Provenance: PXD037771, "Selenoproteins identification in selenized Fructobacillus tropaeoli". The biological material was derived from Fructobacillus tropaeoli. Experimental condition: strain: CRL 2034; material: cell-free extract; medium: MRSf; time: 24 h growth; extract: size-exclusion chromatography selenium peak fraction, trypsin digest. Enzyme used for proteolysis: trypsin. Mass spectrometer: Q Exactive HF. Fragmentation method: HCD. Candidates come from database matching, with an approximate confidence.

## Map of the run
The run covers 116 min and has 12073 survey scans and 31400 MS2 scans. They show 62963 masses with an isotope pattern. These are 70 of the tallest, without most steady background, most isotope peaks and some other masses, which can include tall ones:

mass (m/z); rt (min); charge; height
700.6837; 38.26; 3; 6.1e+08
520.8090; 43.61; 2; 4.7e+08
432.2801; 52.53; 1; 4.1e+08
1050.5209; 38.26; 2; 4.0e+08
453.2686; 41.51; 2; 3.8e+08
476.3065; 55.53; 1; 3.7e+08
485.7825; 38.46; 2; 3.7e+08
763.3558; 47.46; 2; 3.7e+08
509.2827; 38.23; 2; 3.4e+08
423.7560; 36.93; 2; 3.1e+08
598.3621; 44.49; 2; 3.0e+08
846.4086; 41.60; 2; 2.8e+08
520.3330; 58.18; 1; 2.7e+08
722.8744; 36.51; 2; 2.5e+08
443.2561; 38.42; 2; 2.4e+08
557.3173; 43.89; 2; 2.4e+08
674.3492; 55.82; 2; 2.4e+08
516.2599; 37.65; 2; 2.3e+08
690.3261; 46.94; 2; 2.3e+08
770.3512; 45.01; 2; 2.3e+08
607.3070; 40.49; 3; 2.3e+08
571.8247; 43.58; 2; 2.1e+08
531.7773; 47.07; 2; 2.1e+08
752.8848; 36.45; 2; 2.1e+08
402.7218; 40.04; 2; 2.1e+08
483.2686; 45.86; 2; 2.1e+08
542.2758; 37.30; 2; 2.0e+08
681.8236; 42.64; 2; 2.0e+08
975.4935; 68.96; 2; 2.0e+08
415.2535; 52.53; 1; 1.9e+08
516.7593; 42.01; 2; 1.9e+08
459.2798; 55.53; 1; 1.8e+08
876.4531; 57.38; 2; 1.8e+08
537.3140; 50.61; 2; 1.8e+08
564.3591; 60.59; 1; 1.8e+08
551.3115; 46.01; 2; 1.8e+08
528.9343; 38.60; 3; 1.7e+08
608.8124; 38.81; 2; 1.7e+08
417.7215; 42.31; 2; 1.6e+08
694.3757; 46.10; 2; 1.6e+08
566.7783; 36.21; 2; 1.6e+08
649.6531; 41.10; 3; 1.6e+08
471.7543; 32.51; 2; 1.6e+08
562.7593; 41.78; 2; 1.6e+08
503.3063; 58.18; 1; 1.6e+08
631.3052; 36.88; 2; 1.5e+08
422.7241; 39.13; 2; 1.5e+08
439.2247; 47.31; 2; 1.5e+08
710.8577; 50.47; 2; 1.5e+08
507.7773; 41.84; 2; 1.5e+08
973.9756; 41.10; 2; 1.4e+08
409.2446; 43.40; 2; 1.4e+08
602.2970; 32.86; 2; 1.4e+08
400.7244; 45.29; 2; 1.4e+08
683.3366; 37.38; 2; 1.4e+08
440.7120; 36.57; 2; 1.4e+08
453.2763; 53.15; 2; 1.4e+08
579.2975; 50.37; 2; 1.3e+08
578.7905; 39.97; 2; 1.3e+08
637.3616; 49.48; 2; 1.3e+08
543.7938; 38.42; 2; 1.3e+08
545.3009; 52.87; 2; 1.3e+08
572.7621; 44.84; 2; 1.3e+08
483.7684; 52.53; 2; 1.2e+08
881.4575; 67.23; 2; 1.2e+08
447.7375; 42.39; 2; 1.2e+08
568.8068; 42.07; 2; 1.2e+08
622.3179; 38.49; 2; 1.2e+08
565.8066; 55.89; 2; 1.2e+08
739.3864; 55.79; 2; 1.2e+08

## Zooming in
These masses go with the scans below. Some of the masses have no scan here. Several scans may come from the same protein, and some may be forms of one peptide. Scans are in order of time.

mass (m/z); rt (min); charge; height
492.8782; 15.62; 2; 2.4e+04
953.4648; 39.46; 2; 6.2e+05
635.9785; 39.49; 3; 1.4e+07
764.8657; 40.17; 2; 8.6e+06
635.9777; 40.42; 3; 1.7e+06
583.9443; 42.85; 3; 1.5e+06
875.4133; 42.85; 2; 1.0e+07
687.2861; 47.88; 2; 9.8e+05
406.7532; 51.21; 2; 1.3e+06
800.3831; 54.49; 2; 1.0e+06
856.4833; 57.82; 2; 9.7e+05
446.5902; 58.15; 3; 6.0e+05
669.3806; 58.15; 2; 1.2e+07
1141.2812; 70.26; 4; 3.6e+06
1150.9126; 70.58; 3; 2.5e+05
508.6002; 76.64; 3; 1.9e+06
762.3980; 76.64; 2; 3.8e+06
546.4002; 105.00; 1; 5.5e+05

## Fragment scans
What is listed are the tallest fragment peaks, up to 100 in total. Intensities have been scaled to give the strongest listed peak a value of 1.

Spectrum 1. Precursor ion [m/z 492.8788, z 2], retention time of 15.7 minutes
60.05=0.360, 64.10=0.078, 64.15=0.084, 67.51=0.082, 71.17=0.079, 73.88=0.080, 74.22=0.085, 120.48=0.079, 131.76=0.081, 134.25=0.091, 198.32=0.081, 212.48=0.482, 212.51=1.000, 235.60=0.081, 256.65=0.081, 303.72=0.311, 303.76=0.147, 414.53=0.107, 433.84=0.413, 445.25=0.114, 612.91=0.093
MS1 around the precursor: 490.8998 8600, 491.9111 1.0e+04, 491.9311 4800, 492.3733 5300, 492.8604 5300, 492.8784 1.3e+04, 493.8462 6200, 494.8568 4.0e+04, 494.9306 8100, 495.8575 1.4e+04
Match: not identified

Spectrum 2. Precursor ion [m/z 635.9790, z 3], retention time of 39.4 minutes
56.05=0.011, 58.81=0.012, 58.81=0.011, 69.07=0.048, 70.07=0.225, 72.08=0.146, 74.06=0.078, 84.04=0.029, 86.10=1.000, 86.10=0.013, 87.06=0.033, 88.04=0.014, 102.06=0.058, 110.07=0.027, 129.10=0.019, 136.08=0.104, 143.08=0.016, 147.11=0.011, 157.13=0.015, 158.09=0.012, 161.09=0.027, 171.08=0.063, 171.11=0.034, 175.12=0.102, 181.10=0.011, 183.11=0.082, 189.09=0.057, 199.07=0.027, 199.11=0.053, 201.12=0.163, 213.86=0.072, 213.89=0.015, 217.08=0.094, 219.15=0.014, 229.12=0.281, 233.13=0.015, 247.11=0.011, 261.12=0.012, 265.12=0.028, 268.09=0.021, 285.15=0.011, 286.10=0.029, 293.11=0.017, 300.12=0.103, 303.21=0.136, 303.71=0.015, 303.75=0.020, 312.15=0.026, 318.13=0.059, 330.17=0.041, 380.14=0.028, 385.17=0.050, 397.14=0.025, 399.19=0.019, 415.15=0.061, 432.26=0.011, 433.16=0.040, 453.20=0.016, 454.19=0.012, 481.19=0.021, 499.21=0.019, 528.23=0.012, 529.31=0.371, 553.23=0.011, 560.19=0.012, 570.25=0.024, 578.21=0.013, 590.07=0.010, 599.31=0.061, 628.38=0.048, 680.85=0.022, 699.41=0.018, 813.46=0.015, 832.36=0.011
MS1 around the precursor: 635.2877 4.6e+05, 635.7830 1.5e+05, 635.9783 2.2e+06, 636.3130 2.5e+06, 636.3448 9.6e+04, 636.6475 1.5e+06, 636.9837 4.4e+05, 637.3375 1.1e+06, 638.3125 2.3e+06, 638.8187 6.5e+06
Match: IDTSEYPTGENAVPEKR, probability 0.99
Peak identities: 70.07 [immonium P]; 72.08 [immonium V]; 74.06 [immonium T]; 84.04 [immonium E-H2O]; 86.10 [immonium L/I]; 87.06 [immonium N]; 88.04 [immonium D]; 102.06 [immonium E]; 136.08 [immonium Y]; 158.09 [y1-NH3]; 161.09 [internal TS-CO]; 171.08 [internal TS-H2O]; 171.11 [internal AV]; 175.12 [y1]; 181.10 [internal PT-H2O]; 189.09 [internal TS]; 199.07 [internal DT-H2O]; 199.11 [internal PT]; 201.12 [a2]; 217.08 [internal DT]; 229.12 [b2]; 233.13 [internal YP-CO]; 261.12 [internal YP]; 265.12 [internal EY-CO]; 293.11 [internal EY]; 300.12 [internal TSE-H2O]; 303.21 [y2]; 312.15 [b3-H2O]; 318.13 [internal TSE]; 330.17 [b3]; 380.14 [internal SEY]; 385.17 [internal PTGE]; 399.19 [b4-H2O]; 432.26 [y3]; 481.19 [internal TSEY]; 499.21 [internal PTGEN]; 528.23 [b5-H2O]; 529.31 [y4]; 570.25 [internal PTGENA]; 599.31 [y11²⁺]; 628.38 [y5]; 680.85 [y12²⁺]; 699.41 [y6]; 813.46 [y7]

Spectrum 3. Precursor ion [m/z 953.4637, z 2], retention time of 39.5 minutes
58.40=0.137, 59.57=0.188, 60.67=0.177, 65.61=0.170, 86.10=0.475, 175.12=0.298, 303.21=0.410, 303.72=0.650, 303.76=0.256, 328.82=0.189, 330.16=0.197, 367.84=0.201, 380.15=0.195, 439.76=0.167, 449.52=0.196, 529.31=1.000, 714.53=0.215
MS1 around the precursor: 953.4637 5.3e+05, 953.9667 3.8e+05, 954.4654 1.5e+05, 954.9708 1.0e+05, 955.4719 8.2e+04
The same neutral mass as scan 2, at another charge and at about the same time. Shared peaks include that scan's b3, y1, y2 and y4.
Match: IDTSEYPTGENAVPEKR, probability 0.90
Peak identities: 86.10 [immonium L/I]; 175.12 [y1]; 303.21 [y2]; 330.16 [b3]; 380.15 [internal SEY]; 529.31 [y4]

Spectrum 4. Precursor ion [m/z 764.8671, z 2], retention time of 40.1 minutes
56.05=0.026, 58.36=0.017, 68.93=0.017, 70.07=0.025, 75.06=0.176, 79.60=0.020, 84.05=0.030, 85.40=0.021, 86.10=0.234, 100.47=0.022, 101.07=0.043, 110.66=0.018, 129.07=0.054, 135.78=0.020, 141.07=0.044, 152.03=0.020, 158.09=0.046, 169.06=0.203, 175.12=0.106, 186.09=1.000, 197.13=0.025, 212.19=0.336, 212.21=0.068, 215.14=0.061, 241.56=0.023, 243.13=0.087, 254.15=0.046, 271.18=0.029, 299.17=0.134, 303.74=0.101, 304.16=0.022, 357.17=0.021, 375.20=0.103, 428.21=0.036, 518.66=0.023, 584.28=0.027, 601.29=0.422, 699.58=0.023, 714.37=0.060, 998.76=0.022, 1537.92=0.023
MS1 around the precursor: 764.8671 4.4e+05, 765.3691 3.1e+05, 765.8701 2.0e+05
Match: no peptide assigned

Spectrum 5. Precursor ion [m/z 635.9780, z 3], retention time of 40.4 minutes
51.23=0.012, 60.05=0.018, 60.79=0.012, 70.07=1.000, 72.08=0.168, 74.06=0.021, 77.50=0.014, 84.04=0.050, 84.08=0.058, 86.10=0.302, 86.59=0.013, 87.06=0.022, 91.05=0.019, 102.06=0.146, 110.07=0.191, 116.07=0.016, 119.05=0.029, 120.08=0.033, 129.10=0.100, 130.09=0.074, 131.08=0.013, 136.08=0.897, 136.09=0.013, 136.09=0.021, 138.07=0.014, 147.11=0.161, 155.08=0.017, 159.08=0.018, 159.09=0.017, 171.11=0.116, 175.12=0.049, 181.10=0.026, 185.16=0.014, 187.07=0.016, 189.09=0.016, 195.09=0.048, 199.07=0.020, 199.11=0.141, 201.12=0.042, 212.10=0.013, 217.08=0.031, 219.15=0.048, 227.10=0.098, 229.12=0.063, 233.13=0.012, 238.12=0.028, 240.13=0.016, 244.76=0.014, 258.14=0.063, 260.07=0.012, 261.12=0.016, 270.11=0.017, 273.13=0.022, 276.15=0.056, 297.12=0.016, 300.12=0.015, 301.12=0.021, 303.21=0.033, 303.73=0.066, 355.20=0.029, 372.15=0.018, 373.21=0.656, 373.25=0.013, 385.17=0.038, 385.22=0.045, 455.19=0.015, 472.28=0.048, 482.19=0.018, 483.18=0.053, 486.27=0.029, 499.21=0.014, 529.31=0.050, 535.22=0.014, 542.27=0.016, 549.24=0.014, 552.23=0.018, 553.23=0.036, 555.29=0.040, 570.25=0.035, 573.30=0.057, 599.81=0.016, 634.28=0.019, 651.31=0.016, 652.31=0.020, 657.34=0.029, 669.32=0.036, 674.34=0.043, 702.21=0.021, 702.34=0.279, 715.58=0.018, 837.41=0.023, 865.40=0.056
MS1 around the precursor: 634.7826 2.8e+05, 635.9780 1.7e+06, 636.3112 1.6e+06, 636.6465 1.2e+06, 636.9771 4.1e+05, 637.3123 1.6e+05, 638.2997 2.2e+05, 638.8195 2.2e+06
Match: RIDTSEYPTGENAVPEK, probability 0.99
Peak identities: 60.05 [immonium S]; 70.07 [immonium P]; 72.08 [immonium V]; 74.06 [y1²⁺]; 84.04 [immonium E-H2O]; 84.08 [immonium K-NH3]; 86.10 [immonium L/I]; 87.06 [immonium N]; 102.06 [immonium E]; 129.10 [y1-H2O]; 130.09 [y1-NH3]; 131.08 [internal TG-CO]; 136.08 [immonium Y]; 147.11 [y1]; 159.08 [internal TG]; 171.11 [internal AV]; 181.10 [internal PT-H2O]; 187.07 [internal GE]; 189.09 [internal TS]; 199.07 [internal DT-H2O]; 199.11 [internal PT]; 201.12 [internal ID-CO]; 217.08 [internal DT]; 227.10 [internal PE]; 229.12 [internal ID]; 258.14 [y2-H2O]; 261.12 [internal YP]; 276.15 [y2]; 355.20 [y3-H2O]; 372.15 [internal GENA]; 373.21 [y3]; 385.17 [internal PTGE]; 385.22 [b3]; 472.28 [y4]; 486.27 [b4]; 499.21 [internal PTGEN]; 555.29 [b5-H2O]; 570.25 [internal PTGENA]; 573.30 [b5]; 674.34 [a6]; 702.34 [b6]; 837.41 [a7]; 865.40 [b7]

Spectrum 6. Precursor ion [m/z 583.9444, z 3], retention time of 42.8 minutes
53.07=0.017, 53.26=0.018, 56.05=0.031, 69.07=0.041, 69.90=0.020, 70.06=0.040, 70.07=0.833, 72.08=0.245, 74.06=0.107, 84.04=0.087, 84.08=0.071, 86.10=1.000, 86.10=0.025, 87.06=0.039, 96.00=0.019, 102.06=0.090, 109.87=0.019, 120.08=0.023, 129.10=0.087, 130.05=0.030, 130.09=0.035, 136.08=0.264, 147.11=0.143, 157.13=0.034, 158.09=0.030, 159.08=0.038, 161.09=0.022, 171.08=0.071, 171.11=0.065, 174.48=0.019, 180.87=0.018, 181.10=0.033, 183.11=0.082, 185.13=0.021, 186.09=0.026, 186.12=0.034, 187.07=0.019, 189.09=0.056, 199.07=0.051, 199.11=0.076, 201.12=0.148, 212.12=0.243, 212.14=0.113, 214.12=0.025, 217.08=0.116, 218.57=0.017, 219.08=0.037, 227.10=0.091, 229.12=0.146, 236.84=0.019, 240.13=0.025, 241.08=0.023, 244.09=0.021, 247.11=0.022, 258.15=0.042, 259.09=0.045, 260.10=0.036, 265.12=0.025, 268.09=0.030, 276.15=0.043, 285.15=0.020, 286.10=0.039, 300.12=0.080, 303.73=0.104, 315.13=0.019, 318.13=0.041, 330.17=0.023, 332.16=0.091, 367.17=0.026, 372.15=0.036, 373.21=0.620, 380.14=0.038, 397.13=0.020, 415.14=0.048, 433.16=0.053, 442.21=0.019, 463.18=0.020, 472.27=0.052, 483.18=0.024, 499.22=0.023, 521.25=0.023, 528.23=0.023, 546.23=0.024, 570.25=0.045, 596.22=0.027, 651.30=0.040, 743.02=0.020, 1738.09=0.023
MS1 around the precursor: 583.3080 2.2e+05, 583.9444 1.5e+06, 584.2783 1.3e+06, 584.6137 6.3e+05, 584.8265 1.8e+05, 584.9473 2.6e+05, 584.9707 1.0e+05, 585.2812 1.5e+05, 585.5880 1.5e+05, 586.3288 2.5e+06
Relative to scan 5, the neutral mass is about 156.10 Da lighter. Shared peaks include that scan's y1, y1²⁺, y2, y3 and y4. Moved by the same mass: that scan's b3 to 229.12 (b2 here), b4 to 330.17 (b3 here).
Match: IDTSEYPTGENAVPEK, probability 0.90
Peak identities: 70.07 [immonium P]; 72.08 [immonium V]; 74.06 [y1²⁺]; 84.04 [immonium E-H2O]; 84.08 [immonium K-NH3]; 86.10 [immonium L/I]; 87.06 [immonium N]; 102.06 [immonium E]; 129.10 [y1-H2O]; 130.09 [y1-NH3]; 136.08 [immonium Y]; 147.11 [y1]; 158.09 [internal NA-CO]; 159.08 [internal TG]; 161.09 [internal TS-CO]; 171.08 [internal TS-H2O]; 171.11 [internal AV]; 181.10 [internal PT-H2O]; 186.09 [internal NA]; 187.07 [internal GE]; 189.09 [internal TS]; 199.07 [internal DT-H2O]; 199.11 [internal PT]; 201.12 [a2]; 217.08 [internal DT]; 227.10 [internal PE]; 229.12 [b2]; 244.09 [internal EN]; 258.15 [y2-H2O]; 276.15 [y2]; 300.12 [internal TSE-H2O]; 315.13 [internal ENA]; 318.13 [internal TSE]; 330.17 [b3]; 372.15 [internal GENA]; 373.21 [y3]; 380.14 [internal SEY]; 433.16 [internal DTSE]; 472.27 [y4]; 499.22 [internal PTGEN]; 528.23 [b5-H2O]; 570.25 [internal PTGENA]

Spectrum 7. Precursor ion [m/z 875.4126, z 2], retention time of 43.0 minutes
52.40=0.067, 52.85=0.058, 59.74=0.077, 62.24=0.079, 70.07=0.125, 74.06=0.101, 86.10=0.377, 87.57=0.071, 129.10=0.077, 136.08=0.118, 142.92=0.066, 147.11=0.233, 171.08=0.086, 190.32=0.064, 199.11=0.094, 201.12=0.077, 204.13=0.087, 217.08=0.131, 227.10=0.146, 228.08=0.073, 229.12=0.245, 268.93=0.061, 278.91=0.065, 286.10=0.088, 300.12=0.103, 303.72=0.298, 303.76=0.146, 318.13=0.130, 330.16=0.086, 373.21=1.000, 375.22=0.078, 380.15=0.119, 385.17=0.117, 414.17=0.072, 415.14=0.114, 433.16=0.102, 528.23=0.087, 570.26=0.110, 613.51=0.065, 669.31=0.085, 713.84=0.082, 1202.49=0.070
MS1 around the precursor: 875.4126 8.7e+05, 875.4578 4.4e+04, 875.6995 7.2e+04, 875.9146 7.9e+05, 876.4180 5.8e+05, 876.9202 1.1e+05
The same neutral mass as scan 6, in a different charge state and at about the same time. The peaks in common include scan 6's b2, b3, y1 and y3.
Match: IDTSEYPTGENAVPEK, probability 0.90
Peak identities: 70.07 [immonium P]; 74.06 [immonium T]; 86.10 [immonium L/I]; 129.10 [y1-H2O]; 136.08 [immonium Y]; 147.11 [y1]; 199.11 [internal PT]; 201.12 [a2]; 217.08 [internal DT]; 227.10 [internal PE]; 229.12 [b2]; 300.12 [internal TSE-H2O]; 318.13 [internal TSE]; 330.16 [b3]; 373.21 [y3]; 380.15 [internal SEY]; 385.17 [internal PTGE]; 433.16 [internal DTSE]; 528.23 [b5-H2O]

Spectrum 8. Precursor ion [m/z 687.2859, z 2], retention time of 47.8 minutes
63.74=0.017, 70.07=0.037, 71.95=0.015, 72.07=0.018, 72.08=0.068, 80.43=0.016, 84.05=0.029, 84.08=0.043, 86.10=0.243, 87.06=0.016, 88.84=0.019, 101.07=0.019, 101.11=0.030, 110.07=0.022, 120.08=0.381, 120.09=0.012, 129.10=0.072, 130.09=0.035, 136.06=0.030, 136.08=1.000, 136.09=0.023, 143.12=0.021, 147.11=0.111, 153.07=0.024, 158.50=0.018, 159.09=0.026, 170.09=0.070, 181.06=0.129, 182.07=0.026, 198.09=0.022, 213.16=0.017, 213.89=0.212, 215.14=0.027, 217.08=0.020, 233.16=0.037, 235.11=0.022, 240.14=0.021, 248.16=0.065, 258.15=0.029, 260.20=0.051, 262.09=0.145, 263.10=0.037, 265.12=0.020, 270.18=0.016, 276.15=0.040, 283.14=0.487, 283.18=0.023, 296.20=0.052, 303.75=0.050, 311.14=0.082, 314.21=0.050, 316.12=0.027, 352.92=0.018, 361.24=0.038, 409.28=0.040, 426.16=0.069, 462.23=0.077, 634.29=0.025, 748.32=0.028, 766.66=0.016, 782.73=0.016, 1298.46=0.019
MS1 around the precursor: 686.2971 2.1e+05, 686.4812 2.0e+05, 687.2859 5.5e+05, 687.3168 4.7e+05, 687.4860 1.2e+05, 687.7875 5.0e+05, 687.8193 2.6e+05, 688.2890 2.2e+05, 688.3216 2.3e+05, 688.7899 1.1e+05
Match: YFDEANGDWEK, probability 0.99
Peak identities: 84.05 [immonium E-H2O]; 84.08 [immonium K-NH3]; 87.06 [immonium N]; 101.11 [immonium K]; 120.08 [immonium F]; 129.10 [y1-H2O]; 130.09 [y1-NH3]; 136.08 [immonium Y]; 147.11 [y1]; 159.09 [immonium W]; 235.11 [internal FD-CO]; 258.15 [y2-H2O]; 263.10 [internal FD]; 276.15 [y2]; 283.14 [a2]; 311.14 [b2]; 316.12 [internal DEA]; 426.16 [b3]; 462.23 [y3]; 748.32 [y6]

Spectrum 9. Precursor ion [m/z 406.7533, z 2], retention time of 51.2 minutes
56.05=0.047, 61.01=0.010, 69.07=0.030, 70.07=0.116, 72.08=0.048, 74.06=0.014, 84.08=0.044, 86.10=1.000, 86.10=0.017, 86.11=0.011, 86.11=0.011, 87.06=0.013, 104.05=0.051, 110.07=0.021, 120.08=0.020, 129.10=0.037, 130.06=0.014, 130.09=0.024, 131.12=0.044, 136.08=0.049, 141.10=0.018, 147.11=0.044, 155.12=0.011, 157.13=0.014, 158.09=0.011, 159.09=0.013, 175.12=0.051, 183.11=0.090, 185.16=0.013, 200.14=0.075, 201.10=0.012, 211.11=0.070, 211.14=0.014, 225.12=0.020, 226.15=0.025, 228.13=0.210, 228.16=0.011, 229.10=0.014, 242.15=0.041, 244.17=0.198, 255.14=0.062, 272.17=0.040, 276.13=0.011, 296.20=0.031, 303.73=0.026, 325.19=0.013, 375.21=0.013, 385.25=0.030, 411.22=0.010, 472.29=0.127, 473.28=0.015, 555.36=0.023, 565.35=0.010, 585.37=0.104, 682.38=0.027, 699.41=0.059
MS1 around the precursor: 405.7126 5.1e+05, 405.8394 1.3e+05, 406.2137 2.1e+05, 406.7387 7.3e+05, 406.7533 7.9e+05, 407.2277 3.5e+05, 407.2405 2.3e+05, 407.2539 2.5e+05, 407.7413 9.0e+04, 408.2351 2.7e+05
Match: VQSILPR, probability 0.80 / VQISLPR, probability 0.10
The order of two neighbouring residues is in doubt.
Peak identities, taking the likeliest candidate: 70.07 [immonium P]; 72.08 [immonium V]; 86.10 [immonium L/I]; 158.09 [y1-NH3]; 175.12 [y1]; 200.14 [a2]; 211.11 [b2-NH3]; 211.14 [internal LP]; 228.13 [b2]; 255.14 [y2-NH3]; 272.17 [y2]; 385.25 [y3]; 411.22 [b4-NH3]; 585.37 [y5]

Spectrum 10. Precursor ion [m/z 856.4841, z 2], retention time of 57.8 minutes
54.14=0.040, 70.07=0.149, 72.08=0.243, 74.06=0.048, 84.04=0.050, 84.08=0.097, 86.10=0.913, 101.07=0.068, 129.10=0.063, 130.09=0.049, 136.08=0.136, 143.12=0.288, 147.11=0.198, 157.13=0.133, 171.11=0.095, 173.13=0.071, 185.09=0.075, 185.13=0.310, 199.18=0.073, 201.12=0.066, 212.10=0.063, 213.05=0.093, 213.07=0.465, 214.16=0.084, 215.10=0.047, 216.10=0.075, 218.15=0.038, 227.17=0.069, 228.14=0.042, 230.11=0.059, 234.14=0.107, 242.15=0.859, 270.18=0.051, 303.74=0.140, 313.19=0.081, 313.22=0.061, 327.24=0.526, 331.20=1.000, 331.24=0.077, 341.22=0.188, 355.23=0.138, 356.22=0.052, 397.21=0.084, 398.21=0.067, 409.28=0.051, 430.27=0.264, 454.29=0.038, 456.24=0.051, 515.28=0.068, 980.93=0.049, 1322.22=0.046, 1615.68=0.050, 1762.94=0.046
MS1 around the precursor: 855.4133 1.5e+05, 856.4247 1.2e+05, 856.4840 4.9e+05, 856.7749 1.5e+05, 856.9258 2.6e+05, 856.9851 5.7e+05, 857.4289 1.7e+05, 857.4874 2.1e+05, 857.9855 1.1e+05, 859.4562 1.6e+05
Match: unknown

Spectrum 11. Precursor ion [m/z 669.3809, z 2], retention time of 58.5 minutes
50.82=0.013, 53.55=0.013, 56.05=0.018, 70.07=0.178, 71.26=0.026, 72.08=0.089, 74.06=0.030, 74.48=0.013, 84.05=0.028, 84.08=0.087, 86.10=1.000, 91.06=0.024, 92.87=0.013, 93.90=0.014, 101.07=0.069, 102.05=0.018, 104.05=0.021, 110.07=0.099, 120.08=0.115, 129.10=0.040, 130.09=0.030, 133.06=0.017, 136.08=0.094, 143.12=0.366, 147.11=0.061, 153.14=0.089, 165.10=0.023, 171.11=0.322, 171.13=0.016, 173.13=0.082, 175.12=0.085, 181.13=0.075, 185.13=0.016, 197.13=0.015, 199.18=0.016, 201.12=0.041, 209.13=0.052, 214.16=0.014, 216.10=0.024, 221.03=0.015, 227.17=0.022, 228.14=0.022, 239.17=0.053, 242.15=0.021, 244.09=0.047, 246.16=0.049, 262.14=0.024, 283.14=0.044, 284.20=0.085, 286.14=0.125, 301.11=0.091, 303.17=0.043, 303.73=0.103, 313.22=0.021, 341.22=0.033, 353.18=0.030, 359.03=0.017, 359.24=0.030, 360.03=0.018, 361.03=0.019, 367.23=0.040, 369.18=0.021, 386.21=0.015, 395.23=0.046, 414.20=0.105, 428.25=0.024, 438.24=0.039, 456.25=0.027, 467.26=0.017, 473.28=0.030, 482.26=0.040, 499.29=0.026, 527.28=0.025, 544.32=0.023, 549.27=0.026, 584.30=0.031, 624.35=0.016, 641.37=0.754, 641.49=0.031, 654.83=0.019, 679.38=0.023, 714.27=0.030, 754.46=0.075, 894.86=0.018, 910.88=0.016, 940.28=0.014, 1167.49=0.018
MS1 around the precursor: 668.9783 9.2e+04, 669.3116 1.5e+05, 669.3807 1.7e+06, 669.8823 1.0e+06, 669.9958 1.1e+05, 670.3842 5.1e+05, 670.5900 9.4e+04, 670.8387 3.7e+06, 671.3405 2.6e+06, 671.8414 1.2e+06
Match: GILGDQLPANLAR, probability 0.99
Peak identities: 70.07 [immonium P]; 84.05 [immonium Q-NH3]; 86.10 [immonium L/I]; 101.07 [immonium Q]; 143.12 [a2]; 171.11 [b2]; 175.12 [y1]; 185.13 [internal LA]; 199.18 [internal IL-CO]; 216.10 [internal DQ-CO]; 227.17 [internal IL]; 228.14 [internal NL]; 242.15 [internal QL]; 244.09 [internal DQ]; 246.16 [y2]; 283.14 [internal PAN]; 284.20 [b3]; 286.14 [internal LGD]; 301.11 [internal GDQ]; 313.22 [a4]; 341.22 [b4]; 359.24 [y3]; 414.20 [internal LGDQ]; 428.25 [a5]; 438.24 [b5-H2O]; 456.25 [b5]; 467.26 [internal PANLA]; 473.28 [y4]; 544.32 [y5]; 584.30 [b6]; 624.35 [y6-NH3]; 641.37 [y6]; 679.38 [b7-H2O]; 754.46 [y7]

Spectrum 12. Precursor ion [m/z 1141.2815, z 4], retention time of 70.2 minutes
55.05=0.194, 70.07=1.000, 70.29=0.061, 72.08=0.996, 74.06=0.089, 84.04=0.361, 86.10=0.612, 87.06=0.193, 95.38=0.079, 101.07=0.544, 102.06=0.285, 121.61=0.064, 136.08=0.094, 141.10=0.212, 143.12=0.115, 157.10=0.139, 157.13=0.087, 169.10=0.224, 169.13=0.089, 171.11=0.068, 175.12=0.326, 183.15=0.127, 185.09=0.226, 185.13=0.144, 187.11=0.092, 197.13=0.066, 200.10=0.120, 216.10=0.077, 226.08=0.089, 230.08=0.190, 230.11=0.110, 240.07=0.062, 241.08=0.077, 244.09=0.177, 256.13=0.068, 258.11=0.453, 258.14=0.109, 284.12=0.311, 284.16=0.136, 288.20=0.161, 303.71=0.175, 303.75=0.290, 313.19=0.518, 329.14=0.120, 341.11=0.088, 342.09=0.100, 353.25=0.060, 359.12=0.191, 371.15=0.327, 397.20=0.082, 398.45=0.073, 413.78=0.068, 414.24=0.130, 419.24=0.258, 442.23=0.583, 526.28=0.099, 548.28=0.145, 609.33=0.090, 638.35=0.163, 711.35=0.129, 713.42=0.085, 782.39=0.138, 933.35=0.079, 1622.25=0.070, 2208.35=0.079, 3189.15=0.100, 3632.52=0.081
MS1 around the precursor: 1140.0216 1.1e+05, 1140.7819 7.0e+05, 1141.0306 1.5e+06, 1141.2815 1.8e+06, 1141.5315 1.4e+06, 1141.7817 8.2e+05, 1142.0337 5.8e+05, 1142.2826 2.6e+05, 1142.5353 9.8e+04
Match: none found

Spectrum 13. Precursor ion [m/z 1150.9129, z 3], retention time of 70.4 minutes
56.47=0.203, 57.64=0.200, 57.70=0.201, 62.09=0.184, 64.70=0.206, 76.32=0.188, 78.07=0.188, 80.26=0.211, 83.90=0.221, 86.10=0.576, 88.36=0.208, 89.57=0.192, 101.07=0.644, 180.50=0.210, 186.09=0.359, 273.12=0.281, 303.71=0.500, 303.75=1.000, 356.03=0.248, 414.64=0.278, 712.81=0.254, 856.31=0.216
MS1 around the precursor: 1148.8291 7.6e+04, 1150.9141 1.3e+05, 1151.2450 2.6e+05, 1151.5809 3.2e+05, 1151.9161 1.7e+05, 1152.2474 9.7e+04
Match: no reliable match

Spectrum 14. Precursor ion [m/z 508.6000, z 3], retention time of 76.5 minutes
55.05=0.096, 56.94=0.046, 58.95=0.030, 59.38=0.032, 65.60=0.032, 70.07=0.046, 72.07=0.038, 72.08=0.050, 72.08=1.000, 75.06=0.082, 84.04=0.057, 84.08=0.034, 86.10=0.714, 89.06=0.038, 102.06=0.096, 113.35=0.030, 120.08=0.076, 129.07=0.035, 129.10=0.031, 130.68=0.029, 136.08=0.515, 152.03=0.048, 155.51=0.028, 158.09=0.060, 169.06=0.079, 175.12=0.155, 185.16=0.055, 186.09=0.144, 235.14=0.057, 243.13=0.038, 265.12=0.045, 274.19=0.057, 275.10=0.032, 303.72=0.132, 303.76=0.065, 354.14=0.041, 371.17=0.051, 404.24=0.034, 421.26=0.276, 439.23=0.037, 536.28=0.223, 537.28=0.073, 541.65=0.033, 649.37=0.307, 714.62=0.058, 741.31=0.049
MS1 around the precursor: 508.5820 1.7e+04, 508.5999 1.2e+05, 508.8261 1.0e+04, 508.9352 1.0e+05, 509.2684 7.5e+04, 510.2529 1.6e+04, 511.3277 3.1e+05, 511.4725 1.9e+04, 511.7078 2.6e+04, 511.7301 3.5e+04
Match: GQNAIEYVLDFVR, probability 0.99
Peak identities: 72.08 [immonium V]; 84.04 [immonium E-H2O]; 86.10 [immonium L/I]; 102.06 [immonium E]; 120.08 [immonium F]; 136.08 [immonium Y]; 158.09 [a2]; 169.06 [b2-NH3]; 175.12 [y1]; 186.09 [b2]; 243.13 [internal IE]; 274.19 [y2]; 354.14 [b4-NH3]; 371.17 [b4]; 421.26 [y3]; 536.28 [y4]; 649.37 [y5]

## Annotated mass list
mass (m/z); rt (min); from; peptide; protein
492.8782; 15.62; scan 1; unknown; -
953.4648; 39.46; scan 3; IDTSEYPTGENAVPEKR; Small membrane protein (A0A3F3GZ73)
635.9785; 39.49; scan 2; IDTSEYPTGENAVPEKR; Small membrane protein (A0A3F3GZ73)
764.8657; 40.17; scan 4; unknown; -
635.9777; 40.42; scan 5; RIDTSEYPTGENAVPEK; Small membrane protein (A0A3F3GZ73)
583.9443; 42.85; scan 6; IDTSEYPTGENAVPEK; Small membrane protein (A0A3F3GZ73)
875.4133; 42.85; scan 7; IDTSEYPTGENAVPEK; Small membrane protein (A0A3F3GZ73)
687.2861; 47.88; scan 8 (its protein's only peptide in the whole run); YFDEANGDWEK; MarR family (MarR) (A0A3F3HCT2) (rests on one peptide)
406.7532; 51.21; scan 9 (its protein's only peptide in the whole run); VQSILPR (uncertain); Uncharacterized protein (A0ABM9N1V5), if the peptide is right (rests on one peptide)
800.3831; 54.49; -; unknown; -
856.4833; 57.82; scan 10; unknown; -
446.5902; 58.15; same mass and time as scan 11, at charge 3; GILGDQLPANLAR; atpB
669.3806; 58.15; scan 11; GILGDQLPANLAR; atpB
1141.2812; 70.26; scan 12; unknown; -
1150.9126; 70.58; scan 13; unknown; -
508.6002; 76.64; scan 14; GQNAIEYVLDFVR; atpB
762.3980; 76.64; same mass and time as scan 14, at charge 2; GQNAIEYVLDFVR; atpB
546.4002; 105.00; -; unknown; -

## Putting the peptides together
- Scans 2, 3, 5, 6 and 7: 3 peptides of Small membrane protein (FTRO_0020100, A0A3F3GZ73). These scans cover residues 21-38 of its 123 residues.
- Scans 11 and 14: 2 peptides of ATP synthase subunit a (atpB, A0A3F3H0W0). These scans cover residues 48-73 of its 240 residues.